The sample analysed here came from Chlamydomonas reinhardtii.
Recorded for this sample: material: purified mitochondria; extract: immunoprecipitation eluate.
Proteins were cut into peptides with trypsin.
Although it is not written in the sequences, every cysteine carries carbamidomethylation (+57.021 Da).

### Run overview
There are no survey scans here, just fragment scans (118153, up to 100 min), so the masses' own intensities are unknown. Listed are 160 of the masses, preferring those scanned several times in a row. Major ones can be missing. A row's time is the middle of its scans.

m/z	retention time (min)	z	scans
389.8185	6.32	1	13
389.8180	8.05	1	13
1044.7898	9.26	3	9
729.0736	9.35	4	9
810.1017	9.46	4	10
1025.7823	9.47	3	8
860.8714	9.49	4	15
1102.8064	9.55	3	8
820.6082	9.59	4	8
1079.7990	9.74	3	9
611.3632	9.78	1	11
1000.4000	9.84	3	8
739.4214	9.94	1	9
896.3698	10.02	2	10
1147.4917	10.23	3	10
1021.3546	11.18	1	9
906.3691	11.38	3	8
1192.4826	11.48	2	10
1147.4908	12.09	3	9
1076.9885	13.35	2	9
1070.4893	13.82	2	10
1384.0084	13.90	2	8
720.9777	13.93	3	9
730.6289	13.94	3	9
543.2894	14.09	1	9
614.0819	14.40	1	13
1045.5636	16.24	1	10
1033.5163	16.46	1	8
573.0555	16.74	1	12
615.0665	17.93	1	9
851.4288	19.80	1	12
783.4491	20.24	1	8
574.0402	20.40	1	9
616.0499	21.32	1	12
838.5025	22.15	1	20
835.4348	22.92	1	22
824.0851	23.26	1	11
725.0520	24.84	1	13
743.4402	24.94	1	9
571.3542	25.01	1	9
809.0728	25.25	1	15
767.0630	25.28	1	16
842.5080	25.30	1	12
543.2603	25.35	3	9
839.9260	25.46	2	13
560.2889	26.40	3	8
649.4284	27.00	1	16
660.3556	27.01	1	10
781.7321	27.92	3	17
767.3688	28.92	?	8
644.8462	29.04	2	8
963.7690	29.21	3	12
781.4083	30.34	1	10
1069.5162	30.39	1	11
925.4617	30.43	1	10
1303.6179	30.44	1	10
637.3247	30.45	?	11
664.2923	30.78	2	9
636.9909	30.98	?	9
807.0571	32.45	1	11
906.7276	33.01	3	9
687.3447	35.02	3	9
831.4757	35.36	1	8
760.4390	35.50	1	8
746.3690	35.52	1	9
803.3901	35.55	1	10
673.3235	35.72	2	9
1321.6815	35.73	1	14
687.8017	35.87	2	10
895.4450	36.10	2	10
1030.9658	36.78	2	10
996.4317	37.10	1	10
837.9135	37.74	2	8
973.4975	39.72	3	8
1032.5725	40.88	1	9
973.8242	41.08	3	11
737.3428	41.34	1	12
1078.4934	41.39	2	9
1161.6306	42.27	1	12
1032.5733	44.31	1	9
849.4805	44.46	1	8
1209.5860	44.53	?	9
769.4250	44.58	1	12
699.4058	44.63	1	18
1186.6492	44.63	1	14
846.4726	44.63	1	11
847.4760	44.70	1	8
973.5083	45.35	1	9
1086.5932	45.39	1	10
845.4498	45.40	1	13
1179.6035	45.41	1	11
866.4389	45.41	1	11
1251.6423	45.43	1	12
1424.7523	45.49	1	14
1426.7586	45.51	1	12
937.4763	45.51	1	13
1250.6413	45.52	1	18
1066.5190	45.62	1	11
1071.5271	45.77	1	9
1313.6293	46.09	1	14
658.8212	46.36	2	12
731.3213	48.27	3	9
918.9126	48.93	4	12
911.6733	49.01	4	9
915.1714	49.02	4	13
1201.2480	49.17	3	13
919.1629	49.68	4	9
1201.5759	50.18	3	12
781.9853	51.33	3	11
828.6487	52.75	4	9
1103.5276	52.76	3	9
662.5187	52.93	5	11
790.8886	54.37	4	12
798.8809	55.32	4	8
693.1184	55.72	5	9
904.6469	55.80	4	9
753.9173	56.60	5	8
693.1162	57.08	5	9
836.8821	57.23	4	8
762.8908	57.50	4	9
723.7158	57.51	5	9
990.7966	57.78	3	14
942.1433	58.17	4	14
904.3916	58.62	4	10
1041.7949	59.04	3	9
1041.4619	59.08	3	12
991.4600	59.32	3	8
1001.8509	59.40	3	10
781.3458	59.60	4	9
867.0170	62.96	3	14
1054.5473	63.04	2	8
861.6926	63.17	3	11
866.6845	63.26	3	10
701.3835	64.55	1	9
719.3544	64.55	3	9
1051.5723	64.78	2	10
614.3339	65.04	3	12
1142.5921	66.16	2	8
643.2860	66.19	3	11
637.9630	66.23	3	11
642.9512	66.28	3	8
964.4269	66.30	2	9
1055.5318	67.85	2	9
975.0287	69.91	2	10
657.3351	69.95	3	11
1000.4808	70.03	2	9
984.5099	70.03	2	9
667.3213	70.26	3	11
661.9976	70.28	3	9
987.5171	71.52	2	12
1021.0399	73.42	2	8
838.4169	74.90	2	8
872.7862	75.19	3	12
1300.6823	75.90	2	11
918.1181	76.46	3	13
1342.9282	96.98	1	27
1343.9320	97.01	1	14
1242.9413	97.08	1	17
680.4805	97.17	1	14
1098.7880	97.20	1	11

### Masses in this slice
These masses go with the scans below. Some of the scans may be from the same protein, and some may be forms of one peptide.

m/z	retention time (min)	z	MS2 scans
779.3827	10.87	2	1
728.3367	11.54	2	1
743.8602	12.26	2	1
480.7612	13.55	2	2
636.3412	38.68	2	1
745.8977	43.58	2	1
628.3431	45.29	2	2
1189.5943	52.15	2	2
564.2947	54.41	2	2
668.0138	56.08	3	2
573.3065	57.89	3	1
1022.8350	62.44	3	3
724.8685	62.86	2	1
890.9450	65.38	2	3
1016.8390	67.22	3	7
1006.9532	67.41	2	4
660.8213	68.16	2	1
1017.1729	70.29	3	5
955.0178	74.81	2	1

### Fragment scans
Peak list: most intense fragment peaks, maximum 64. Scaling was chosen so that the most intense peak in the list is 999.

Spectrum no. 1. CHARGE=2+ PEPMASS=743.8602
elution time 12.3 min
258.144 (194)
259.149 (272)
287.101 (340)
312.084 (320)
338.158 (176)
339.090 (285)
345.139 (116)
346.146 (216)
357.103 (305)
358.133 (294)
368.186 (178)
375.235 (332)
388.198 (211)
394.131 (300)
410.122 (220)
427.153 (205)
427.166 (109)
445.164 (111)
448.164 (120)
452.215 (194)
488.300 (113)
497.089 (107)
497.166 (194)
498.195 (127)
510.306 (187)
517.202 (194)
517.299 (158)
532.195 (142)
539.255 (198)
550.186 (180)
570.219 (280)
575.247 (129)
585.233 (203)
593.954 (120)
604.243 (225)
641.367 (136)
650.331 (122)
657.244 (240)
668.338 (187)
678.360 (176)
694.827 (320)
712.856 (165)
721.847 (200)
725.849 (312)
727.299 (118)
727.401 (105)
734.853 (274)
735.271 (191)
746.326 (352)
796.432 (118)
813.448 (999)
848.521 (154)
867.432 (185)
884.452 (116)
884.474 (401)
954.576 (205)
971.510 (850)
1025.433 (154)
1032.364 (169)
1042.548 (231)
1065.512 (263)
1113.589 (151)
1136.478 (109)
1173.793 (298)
Peptide: GNDSAASAAPQAAVEK
Confidence: 90%
Protein: MIR domain-containing protein (CHLRE_16g665450v5, A0A2K3CTW4)
Assignments:
  258.144 y2-18
  287.101 b3
  345.139 DSAA internal
  357.103 b4-17
  427.153 b5-18
  445.164 b5
  498.195 b6-18
  517.299 y5
  585.233 b7-18
  657.244 b8-17
  727.299 b9-18
  734.853 precursor-18(2+)
  796.432 y8-17
  813.448 y8
  884.474 y9
  971.510 y10
  1042.548 y11
  1113.589 y12

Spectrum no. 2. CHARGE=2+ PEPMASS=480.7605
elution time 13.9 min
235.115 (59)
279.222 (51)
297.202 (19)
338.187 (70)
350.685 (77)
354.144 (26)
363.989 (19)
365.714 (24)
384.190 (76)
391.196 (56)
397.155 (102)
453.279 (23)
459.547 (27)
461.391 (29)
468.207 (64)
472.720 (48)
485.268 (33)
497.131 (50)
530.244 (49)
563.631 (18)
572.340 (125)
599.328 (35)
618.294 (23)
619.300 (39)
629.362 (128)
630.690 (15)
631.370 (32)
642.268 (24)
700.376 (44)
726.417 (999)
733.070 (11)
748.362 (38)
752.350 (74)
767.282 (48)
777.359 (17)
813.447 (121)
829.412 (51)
Peptide: FSPGTQPVK
Confidence: 99%
Protein: Uncharacterized protein (CHLRE_12g484700v5, A8JHV4)
Assignments:
  384.190 PGTQ internal
  453.279 y4-18
  572.340 y5
  618.294 b6
  629.362 y6
  726.417 y7
  813.447 y8

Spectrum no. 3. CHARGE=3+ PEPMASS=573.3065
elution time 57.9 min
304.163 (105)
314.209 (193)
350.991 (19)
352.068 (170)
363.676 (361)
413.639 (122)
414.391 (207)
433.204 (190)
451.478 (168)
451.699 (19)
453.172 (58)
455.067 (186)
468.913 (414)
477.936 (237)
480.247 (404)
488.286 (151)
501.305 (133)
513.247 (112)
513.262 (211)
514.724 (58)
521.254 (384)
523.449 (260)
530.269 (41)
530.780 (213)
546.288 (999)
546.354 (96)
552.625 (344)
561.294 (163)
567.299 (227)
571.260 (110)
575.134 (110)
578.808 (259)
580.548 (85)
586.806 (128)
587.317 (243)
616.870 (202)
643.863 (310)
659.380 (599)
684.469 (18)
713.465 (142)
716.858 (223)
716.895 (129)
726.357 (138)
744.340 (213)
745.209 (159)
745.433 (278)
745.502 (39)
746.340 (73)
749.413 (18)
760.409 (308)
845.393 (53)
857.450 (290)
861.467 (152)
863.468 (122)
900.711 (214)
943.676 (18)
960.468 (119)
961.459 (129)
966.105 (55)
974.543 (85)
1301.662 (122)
Peptide: GKADTN(deam)GVITTLLEER
Confidence: 80%
Protein: Uncharacterized protein (CHLRE_10g424450v5, A8ICB0), if the peptide is right
Assignments:
  304.163 y2
  314.209 VIT internal
  363.676 b8-18(2+)
  433.204 y3
  521.254 b11-18(2+)
  530.269 b11(2+)
  546.288 y4
  567.299 precursor-18(3+)
  586.806 b12(2+)
  659.380 y5
  744.340 b8
  760.409 y6
  857.450 b9
  861.467 y7
  974.543 y8

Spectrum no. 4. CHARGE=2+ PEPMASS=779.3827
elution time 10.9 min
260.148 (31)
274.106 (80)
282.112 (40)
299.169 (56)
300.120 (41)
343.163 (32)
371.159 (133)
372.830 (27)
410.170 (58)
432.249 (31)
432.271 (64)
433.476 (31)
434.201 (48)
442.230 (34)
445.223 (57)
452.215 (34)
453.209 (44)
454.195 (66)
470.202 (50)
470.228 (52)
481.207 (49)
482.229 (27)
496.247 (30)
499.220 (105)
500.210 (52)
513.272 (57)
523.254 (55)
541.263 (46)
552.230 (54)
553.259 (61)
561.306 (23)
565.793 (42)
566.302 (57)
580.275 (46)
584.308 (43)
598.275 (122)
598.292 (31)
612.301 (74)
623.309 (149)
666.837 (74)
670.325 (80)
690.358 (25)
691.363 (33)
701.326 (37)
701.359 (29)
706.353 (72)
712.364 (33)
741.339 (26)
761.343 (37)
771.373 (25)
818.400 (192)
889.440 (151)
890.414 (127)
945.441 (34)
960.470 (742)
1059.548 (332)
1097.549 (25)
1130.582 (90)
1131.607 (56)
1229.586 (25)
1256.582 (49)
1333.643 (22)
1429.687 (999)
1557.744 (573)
Peptide: GAPSDAVAAEQEKER
Confidence: 99%
Protein: Eukaryotic translation initiation factor 3 subunit A (CHLRE_13g564250v5, A0A2K3CZ51)
Assignments:
  274.106 SDA internal
  300.120 PSD internal
  371.159 APSD internal
  410.170 b5-18
  432.249 y3
  445.223 y7(2+)
  470.228 PSDAV internal
  481.207 b6-18
  499.220 b6
  541.263 PSDAVA internal
  561.306 y4
  565.793 y10(2+)
  580.275 b7-18
  598.275 b7
  623.309 y11(2+)
  706.353 y13-18(2+)
  818.400 y6
  889.440 y7
  960.470 y8
  1059.548 y9
  1130.582 y10
  1429.687 y13
  1557.744 precursor

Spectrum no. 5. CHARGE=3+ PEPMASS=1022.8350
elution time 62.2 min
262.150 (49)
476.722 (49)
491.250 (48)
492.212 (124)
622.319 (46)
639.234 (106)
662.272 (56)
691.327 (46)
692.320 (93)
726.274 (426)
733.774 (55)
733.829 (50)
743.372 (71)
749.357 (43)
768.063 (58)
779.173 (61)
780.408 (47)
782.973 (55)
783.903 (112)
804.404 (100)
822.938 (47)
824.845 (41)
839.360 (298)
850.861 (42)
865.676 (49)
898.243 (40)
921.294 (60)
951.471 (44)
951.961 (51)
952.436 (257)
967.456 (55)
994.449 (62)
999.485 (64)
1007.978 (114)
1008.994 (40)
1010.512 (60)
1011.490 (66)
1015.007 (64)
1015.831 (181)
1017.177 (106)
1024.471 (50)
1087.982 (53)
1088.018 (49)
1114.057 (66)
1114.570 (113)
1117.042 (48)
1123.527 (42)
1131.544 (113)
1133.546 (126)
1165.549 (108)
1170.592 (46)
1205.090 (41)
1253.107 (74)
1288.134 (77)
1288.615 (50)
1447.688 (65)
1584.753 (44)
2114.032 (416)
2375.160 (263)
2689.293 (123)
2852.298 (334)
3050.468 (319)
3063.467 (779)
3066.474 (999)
Peptide: VLYDAEISQIHQSVTDTNVILSM(ox)DN(deam)SR as its M+1 isotope
Confidence: 90%
Assignments:
  262.150 y2
  476.722 y8(2+)
  491.250 b4
  492.212 y4
  639.234 y5
  662.272 y6-64
  691.327 b6
  726.274 y6
  783.903 b14-17(2+)
  804.404 b7
  839.360 y7
  952.436 y8
  967.456 y17(2+)
  999.485 b18-17(2+)
  1007.978 b18(2+)
  1088.018 y19(2+)
  1114.057 b20(2+)
  1114.570 b10-18
  1131.544 y20(2+)
  1165.549 y10
  1170.592 b21(2+)
  1288.134 y23(2+)
  2114.032 b19
  2375.160 y21
  2689.293 b24

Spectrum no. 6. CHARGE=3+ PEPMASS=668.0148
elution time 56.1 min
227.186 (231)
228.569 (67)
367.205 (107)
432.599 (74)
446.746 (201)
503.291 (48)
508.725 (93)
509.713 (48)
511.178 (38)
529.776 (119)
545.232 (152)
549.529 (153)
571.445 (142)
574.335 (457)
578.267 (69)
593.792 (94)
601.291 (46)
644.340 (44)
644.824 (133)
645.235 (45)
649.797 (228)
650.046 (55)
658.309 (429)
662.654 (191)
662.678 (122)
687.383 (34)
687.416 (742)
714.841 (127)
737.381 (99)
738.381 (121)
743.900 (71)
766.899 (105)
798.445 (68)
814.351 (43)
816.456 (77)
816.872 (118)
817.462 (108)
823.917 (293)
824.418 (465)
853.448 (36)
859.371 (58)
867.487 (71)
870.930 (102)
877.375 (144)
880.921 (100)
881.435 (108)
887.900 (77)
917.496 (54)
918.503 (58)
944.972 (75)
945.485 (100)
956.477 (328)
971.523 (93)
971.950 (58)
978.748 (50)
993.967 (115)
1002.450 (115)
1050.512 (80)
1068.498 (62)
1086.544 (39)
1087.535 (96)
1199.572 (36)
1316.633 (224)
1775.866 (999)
Peptide: LLENGDKWETEIATNLR
Confidence: 99%
Protein: NADH:ubiquinone oxidoreductase subunit 8 (CHLRE_12g496750v5, Q6V9B1)
Assignments:
  503.291 y4
  574.335 y5
  593.792 b10(2+)
  649.797 b11-17(2+)
  658.309 b11(2+)
  687.416 y6
  714.841 b12(2+)
  738.381 y12(2+)
  766.899 y13(2+)
  798.445 y7-18
  816.456 y7
  823.917 y14(2+)
  824.418 y14(2+)+i
  917.496 y8
  918.503 y8+i
  944.972 y16(2+)
  956.477 b8
  1068.498 b9-17
  1775.866 y15

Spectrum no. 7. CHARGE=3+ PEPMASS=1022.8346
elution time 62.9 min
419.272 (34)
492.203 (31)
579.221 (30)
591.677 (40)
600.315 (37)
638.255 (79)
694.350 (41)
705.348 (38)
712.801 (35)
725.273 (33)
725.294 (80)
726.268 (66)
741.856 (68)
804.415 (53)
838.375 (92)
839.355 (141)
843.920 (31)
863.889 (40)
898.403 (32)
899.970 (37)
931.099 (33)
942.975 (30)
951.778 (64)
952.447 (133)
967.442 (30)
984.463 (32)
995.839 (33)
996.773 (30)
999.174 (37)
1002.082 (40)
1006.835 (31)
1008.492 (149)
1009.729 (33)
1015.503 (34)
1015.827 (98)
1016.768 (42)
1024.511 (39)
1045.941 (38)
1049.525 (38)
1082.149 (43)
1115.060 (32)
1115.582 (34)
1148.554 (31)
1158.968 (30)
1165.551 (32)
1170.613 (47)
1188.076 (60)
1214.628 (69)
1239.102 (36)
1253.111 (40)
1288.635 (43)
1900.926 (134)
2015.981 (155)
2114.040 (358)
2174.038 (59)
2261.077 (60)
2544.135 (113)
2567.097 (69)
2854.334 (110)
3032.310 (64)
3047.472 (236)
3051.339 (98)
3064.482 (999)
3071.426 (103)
Peptide: VLYDAEISQIHQSVTDTNVILSM(ox)DN(deam)SR as its M+1 isotope
Confidence: 50%
Also possible: VLYDAEISQ(deam)IHQSVTDTNVILSM(ox)DN(deam)SR 25%; VLYDAEISQIHQ(deam)SVTDTNVILSM(ox)DN(deam)SR 10%
Assignments, assuming the first:
  492.203 y4
  726.268 y6
  804.415 b7
  839.355 y7
  951.778 y25(3+)
  952.447 y8
  967.442 y17(2+)
  1165.551 y10
  1170.613 b21(2+)
  1188.076 y21(2+)
  1900.926 b17
  2114.040 b19

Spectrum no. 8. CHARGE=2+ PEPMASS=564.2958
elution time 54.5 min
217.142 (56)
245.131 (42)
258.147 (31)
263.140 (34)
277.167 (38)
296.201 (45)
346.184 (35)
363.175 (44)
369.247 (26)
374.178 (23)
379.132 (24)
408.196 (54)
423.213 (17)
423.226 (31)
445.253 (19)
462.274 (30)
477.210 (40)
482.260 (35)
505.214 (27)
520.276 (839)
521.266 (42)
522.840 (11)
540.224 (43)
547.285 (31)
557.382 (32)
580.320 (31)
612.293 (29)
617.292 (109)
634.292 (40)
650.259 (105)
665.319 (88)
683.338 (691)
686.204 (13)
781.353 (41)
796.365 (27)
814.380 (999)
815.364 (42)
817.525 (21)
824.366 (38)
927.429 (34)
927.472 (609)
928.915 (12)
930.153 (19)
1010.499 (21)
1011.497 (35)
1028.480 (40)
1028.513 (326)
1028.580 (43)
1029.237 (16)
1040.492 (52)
Peptide: VTIMYPFEK
Confidence: 99%
Protein: NADH:ubiquinone oxidoreductase subunit 8 (CHLRE_12g496750v5, Q6V9B1)
Assignments:
  245.131 IM internal
  258.147 y2-18
  296.201 b3-18
  408.196 IMY internal
  423.226 y3
  445.253 b4
  520.276 y4
  665.319 y5-18
  683.338 y5
  796.365 y6-18
  814.380 y6
  927.472 y7
  1010.499 y8-18
  1011.497 y8-17
  1028.513 y8

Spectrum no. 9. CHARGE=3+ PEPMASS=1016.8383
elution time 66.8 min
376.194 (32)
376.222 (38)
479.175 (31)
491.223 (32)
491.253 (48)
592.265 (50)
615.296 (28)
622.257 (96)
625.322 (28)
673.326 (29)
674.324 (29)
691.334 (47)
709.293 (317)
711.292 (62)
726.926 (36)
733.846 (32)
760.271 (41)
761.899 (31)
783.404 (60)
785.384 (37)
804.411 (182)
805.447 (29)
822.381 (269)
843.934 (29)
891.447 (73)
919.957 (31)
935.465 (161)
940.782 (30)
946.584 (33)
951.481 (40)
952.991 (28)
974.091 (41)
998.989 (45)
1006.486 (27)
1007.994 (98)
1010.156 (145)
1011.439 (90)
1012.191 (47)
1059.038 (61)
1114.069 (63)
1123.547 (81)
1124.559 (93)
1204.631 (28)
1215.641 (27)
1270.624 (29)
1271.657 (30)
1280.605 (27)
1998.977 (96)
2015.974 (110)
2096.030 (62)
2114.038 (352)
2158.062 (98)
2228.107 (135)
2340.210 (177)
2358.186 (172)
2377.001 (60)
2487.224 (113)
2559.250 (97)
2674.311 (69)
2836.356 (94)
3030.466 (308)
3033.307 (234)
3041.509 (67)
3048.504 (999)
Peptide: VLYDAEISQIHQSVTDTNVILSMDNSR
Confidence: 99%
Assignments:
  376.194 y3
  376.222 b3
  491.223 y4
  491.253 b4
  622.257 y5
  625.322 y11(2+)
  673.326 b6-18
  674.324 y12-17(2+)
  691.334 b6
  709.293 y6
  783.404 b14-18(2+)
  804.411 b7
  822.381 y7
  891.447 b8
  935.465 y8
  998.989 b18-18(2+)
  1006.486 y18-18(2+)
  1007.994 b18(2+)
  1114.069 b20(2+)
  1270.624 b23-18(2+)
  2096.030 b19-18
  2114.038 b19
  2158.062 y19
  2340.210 b21
  2358.186 y21
  2487.224 y22
  2836.356 y25
  3048.504 precursor

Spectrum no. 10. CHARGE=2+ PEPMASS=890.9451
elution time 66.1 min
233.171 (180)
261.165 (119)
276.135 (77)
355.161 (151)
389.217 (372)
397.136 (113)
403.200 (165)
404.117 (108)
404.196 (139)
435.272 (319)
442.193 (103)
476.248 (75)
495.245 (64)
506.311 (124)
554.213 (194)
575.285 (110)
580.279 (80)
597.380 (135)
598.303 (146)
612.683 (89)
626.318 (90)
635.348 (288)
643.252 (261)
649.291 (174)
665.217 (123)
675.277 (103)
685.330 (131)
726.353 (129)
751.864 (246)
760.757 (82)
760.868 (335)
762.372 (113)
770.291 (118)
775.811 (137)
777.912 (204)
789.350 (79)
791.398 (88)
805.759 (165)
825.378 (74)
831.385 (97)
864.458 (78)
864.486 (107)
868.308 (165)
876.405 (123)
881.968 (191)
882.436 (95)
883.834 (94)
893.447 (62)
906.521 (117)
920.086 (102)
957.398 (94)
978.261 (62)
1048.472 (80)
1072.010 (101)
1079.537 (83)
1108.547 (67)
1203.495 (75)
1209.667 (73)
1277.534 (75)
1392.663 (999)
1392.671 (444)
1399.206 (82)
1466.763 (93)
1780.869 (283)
Peptide: LFQPESESEVEAFLR
Confidence: 99%
Protein: FAD-binding PCMH-type domain-containing protein (CHLRE_13g567100v5, A0A2K3CZE1)
Assignments:
  355.161 QPE internal
  389.217 b3
  435.272 y3
  442.193 QPES internal
  506.311 y4
  575.285 y10-17(2+)
  635.348 y5
  685.330 b6-17
  751.864 y13-18(2+)
  760.868 y13(2+)
  825.378 y14-18(2+)
  831.385 b7
  882.436 precursor-17(2+)
  1079.537 y9
  1392.663 y12
  1780.869 precursor

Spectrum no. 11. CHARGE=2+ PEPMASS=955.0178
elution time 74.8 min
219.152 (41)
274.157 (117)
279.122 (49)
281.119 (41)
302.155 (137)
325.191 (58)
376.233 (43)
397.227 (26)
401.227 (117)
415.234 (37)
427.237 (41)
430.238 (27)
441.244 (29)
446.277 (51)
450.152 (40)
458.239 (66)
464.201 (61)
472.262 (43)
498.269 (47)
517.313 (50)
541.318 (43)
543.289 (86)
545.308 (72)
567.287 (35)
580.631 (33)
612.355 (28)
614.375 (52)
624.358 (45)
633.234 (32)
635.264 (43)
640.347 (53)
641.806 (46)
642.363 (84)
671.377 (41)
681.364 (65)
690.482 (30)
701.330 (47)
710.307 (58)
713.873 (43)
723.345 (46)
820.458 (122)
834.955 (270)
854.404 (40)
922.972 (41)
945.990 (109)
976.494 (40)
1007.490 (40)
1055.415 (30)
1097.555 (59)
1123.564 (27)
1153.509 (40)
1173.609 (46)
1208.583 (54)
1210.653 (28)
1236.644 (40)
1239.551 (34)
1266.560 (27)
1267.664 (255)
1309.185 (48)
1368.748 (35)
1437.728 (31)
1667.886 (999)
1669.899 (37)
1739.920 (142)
Peptide: LGAPGFVGLNYFQSLTPK
Confidence: 90%
Protein: Uncharacterized protein (CHLRE_10g424450v5, A8ICB0)
Assignments:
  458.239 PGFVG internal
  543.289 b6
  624.358 b7-18
  642.363 b7
  681.364 b8-18
  820.458 y7
  1097.555 y9
  1210.653 y10
  1236.644 b12
  1267.664 y11
  1667.886 y15

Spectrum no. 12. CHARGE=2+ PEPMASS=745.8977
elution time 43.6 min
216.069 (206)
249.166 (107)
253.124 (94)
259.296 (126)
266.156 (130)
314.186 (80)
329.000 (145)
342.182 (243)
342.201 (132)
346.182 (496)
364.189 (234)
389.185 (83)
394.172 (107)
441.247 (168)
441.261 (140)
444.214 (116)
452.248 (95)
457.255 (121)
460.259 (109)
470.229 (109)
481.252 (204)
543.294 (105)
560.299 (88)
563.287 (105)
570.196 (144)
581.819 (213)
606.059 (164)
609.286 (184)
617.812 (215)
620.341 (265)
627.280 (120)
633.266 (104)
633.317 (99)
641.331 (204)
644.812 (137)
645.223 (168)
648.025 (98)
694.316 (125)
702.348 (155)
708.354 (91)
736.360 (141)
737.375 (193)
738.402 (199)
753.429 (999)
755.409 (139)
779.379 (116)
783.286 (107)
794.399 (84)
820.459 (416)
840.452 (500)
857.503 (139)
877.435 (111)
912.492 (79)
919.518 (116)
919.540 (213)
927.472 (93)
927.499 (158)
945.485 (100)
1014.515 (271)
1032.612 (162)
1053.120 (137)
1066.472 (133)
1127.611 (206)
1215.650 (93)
Peptide: LYSISSSPLEAPAR
Confidence: 90%
Protein: Uncharacterized protein (CHLRE_03g180300v5, A8IDE3)
Assignments:
  346.182 b3-18
  364.189 b3
  543.294 y5
  633.317 b6-18
  737.375 precursor-17(2+)
  753.429 y7
  840.452 y8
  927.499 y9
  1014.515 y10
  1127.611 y11

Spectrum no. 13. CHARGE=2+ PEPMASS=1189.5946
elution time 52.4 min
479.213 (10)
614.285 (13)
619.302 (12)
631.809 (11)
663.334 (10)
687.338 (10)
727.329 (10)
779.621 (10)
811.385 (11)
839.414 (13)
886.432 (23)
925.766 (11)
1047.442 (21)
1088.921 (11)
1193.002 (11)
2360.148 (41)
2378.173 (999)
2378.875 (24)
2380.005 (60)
Peptide: LASYLDKVQALEEANNDLEN(deam)K
Confidence: 25%
Also possible: LASYLDKVQALEEANN(deam)DLENK 5%; LASYLDKVQALEEAN(deam)NDLENK 5%
The doubt is over which residue is modified.
Assignments, assuming the first:
  619.302 y5
  663.334 b6
  1047.442 y9
  2378.173 precursor

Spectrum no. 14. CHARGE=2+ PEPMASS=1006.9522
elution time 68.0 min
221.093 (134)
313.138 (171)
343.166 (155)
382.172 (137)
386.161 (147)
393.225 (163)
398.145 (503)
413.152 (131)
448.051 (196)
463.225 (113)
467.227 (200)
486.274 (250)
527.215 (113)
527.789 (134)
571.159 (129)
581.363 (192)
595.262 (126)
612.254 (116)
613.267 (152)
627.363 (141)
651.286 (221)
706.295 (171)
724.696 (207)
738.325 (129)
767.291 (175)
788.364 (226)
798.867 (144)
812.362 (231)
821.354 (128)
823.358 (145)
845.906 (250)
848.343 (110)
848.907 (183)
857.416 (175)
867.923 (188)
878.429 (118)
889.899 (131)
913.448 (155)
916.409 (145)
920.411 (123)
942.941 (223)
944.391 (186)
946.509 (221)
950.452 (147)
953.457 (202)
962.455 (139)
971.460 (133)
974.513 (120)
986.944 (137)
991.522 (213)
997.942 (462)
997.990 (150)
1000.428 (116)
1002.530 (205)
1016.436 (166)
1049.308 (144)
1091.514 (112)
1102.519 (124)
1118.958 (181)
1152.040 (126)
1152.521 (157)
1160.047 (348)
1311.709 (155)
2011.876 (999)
Peptide: not identified

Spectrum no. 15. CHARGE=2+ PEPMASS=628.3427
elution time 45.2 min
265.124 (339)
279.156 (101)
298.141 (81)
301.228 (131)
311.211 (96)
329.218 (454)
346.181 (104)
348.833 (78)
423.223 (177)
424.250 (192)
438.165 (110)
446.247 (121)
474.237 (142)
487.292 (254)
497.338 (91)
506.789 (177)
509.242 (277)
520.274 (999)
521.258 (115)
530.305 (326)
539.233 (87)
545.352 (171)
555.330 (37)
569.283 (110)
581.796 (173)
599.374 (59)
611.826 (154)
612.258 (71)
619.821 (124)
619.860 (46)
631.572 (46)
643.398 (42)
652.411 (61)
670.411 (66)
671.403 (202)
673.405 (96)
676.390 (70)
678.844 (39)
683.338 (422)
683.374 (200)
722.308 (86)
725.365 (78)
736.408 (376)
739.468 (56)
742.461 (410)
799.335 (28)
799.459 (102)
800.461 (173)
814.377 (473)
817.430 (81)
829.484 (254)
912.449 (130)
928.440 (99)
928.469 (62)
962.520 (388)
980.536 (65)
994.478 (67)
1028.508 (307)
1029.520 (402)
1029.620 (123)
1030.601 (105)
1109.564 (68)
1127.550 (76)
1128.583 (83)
Compared with scan 8, the neutral mass is about 128.09 Da heavier. The peaks in common include that scan's y3, y4, y5, y6 and y8.
Peptide: KVTIMYPFEK
Confidence: 99%
Protein: NADH:ubiquinone oxidoreductase subunit 8 (CHLRE_12g496750v5, Q6V9B1)
Assignments:
  311.211 b3-18
  329.218 b3
  346.181 TIM internal
  423.223 y3
  509.242 TIMY internal
  520.274 y4
  539.233 MYPF internal
  555.330 b5-18
  619.821 precursor-17(2+)
  683.338 y5
  736.408 b6
  814.377 y6
  962.520 b8-18
  980.536 b8
  1028.508 y8
  1109.564 b9

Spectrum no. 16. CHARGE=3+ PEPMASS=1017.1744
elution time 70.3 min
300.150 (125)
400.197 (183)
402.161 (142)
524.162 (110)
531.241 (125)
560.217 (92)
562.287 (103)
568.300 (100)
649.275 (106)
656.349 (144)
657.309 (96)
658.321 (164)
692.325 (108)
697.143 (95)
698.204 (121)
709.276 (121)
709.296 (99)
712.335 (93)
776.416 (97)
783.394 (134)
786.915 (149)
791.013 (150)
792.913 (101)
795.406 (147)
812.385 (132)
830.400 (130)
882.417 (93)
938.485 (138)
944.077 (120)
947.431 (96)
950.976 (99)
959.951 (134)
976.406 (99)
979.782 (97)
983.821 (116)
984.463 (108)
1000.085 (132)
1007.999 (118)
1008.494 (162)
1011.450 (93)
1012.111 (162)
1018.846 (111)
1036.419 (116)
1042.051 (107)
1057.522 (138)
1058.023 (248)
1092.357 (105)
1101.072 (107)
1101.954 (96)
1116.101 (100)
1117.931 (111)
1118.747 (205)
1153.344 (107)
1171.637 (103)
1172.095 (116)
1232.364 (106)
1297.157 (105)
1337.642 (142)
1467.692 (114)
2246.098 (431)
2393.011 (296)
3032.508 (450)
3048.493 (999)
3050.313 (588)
Peptide: VLYDAEISQIHQSVTDTNVILSMDNSR(cit)
Confidence: 15%
Also possible: VLYDAEISQIHQSVTDTN(deam)VILSMDNSR 15%; VLYDAEISQ(deam)IHQSVTDTNVILSMDNSR 5%; VLYDAEISQIHQ(deam)SVTDTNVILSMDNSR 5%
The doubt is over which residue is modified.
Assignments, assuming the first:
  562.287 b5
  783.394 b14-18(2+)
  882.417 y16-17(2+)
  950.976 b17(2+)
  1007.999 b18(2+)
  1008.494 b18(2+)+i
  1057.522 b19(2+)
  1058.023 b19(2+)+i
  1337.642 y24(2+)
  1467.692 b13-17
  2246.098 y20

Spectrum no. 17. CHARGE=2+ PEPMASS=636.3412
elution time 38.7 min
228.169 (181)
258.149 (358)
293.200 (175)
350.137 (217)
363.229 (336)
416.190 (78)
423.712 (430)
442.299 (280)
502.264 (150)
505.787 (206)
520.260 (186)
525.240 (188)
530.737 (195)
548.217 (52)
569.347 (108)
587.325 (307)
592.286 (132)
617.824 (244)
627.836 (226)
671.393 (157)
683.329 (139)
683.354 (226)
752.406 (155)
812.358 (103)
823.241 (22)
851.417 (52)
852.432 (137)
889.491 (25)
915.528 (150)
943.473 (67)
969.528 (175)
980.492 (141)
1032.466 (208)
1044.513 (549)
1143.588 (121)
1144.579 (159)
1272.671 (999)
Relative to scan 15, this peptide measures about 16.00 Da heavier. Shared peaks include scan 15's y5. Moved by the same mass: scan 15's b6 to 752.406, y8 to 1044.513.
Peptide: KVTIM(ox)YPFEK
Confidence: 99%
Protein: NADH:ubiquinone oxidoreductase subunit 8 (CHLRE_12g496750v5, Q6V9B1)
Assignments:
  228.169 b2
  258.149 y2-18
  442.299 b4
  502.264 y4-18
  525.240 TIM(ox)Y internal
  627.836 precursor-17(2+)
  683.329 y5
  752.406 b6
  812.358 y6-18
  943.473 y7
  1044.513 y8
  1143.588 y9

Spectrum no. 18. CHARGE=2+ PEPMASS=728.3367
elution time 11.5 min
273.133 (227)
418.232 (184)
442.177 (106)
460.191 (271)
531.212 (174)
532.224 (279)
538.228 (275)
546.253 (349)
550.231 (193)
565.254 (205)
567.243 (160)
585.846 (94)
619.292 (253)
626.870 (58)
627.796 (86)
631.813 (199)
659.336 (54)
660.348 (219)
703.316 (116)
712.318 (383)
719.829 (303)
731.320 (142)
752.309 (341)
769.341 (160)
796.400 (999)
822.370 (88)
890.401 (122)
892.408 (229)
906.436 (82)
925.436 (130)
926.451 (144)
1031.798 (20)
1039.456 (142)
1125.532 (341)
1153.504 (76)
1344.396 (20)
Peptide: AMQEAEHLENQR
Confidence: 99%
Protein: Eukaryotic translation initiation factor 3 subunit A (CHLRE_13g564250v5, A0A2K3CZ51)
Assignments:
  442.177 b4-18
  460.191 b4
  546.253 y4
  659.336 y5
  719.829 precursor-17(2+)
  796.400 y6
  892.408 b8-18
  925.436 y7
  1039.456 b9
  1125.532 y9
  1153.504 b10

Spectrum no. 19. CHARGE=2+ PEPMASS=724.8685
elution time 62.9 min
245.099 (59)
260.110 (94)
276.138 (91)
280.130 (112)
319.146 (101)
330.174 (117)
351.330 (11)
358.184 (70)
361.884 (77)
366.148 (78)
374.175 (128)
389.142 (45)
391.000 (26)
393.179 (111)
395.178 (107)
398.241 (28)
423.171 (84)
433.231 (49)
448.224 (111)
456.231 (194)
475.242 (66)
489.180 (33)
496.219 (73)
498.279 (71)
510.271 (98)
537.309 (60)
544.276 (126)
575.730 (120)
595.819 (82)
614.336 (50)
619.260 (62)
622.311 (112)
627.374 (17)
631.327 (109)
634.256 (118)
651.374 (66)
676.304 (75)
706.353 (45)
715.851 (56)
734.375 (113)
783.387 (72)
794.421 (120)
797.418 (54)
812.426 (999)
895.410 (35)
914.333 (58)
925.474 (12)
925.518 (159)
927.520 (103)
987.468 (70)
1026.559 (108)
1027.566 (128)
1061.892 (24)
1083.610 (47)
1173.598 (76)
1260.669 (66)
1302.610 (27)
Peptide: GMAYTLGAFFDKK
Confidence: 99%
Protein: NADH:ubiquinone oxidoreductase subunit 8 (CHLRE_12g496750v5, Q6V9B1)
Assignments:
  260.110 b3
  366.148 MAY internal
  395.178 a4
  423.171 b4
  537.309 y4
  622.311 y11-17(2+)
  676.304 b7-18
  715.851 precursor-18(2+)
  794.421 y7-18
  812.426 y7
  925.518 y8
  1026.559 y9
  1027.566 y9+i
  1260.669 y11
  1302.610 b12

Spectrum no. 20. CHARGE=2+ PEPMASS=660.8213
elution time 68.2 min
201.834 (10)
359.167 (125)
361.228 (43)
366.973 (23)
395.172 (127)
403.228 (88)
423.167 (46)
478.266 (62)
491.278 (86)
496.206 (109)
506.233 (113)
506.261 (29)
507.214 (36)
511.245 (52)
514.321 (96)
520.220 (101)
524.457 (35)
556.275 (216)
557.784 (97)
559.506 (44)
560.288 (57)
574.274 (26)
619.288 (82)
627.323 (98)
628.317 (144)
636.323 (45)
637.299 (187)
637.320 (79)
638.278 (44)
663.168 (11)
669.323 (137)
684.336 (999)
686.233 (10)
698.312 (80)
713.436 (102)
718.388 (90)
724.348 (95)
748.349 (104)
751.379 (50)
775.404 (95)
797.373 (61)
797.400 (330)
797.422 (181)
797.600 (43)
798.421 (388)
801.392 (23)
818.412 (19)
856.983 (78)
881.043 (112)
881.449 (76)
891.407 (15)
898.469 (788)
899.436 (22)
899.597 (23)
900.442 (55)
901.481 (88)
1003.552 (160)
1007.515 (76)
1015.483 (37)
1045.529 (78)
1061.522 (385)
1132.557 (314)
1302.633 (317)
Relative to scan 19, the neutral mass is about 128.09 Da lighter. Recurring here: scan 19's b4. Moved by the same mass: scan 19's y7 to 684.336 (y6 here), y8 to 797.422 (y7 here), y9 to 898.469 (y8 here), y11 to 1132.557 (y10 here).
Peptide: GMAYTLGAFFDK
Confidence: 99%
Protein: NADH:ubiquinone oxidoreductase subunit 8 (CHLRE_12g496750v5, Q6V9B1)
Assignments:
  395.172 a4
  423.167 b4
  556.275 y4
  557.784 y10-18(2+)
  619.288 b6-18
  627.323 y5
  637.299 b6
  684.336 y6
  797.422 y7
  881.449 y8-17
  898.469 y8
  1061.522 y9
  1132.557 y10

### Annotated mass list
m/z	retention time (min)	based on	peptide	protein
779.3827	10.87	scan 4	GAPSDAVAAEQEKER	Eukaryotic translation initiation factor 3 subunit A (A0A2K3CZ51)
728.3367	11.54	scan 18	AMQEAEHLENQR	Eukaryotic translation initiation factor 3 subunit A (A0A2K3CZ51)
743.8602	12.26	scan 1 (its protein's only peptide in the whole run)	GNDSAASAAPQAAVEK	MIR domain-containing protein (A0A2K3CTW4) (rests on one peptide)
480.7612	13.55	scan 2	FSPGTQPVK	Uncharacterized protein (A8JHV4)
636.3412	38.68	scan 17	KVTIM(ox)YPFEK	NADH:ubiquinone oxidoreductase subunit 8 (Q6V9B1)
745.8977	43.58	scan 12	LYSISSSPLEAPAR	Uncharacterized protein (A8IDE3)
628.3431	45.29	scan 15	KVTIMYPFEK	NADH:ubiquinone oxidoreductase subunit 8 (Q6V9B1)
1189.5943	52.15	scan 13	LASYLDKVQALEEANNDLEN(deam)K (only a guess)	-
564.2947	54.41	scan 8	VTIMYPFEK	NADH:ubiquinone oxidoreductase subunit 8 (Q6V9B1)
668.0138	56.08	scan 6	LLENGDKWETEIATNLR	NADH:ubiquinone oxidoreductase subunit 8 (Q6V9B1)
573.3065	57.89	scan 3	GKADTN(deam)GVITTLLEER (uncertain)	Uncharacterized protein (A8ICB0), if the peptide is right
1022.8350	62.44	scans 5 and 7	VLYDAEISQIHQSVTDTNVILSM(ox)DN(deam)SR as its M+1 isotope	-
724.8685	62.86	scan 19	GMAYTLGAFFDKK	NADH:ubiquinone oxidoreductase subunit 8 (Q6V9B1)
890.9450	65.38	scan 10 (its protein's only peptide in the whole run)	LFQPESESEVEAFLR	FAD-binding PCMH-type domain-containing protein (A0A2K3CZE1) (rests on one peptide)
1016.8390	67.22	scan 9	VLYDAEISQIHQSVTDTNVILSMDNSR	-
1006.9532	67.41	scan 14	no label	-
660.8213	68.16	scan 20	GMAYTLGAFFDK	NADH:ubiquinone oxidoreductase subunit 8 (Q6V9B1)
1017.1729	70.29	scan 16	VLYDAEISQIHQSVTDTNVILSMDNSR(cit) (only a guess)	-
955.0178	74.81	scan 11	LGAPGFVGLNYFQSLTPK	Uncharacterized protein (A8ICB0)

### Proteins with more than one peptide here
- Scans 4 and 18: 2 peptides of Eukaryotic translation initiation factor 3 subunit A (CHLRE_13g564250v5, A0A2K3CZ51). These scans cover residues 346-360 and 597-608 of its 1033 residues.
- Scans 6, 8, 15, 17, 19 and 20: 5 peptides of NADH:ubiquinone oxidoreductase subunit 8 (CHLRE_12g496750v5, Q6V9B1). These scans cover residues 88-109 and 209-225 of its 231 residues.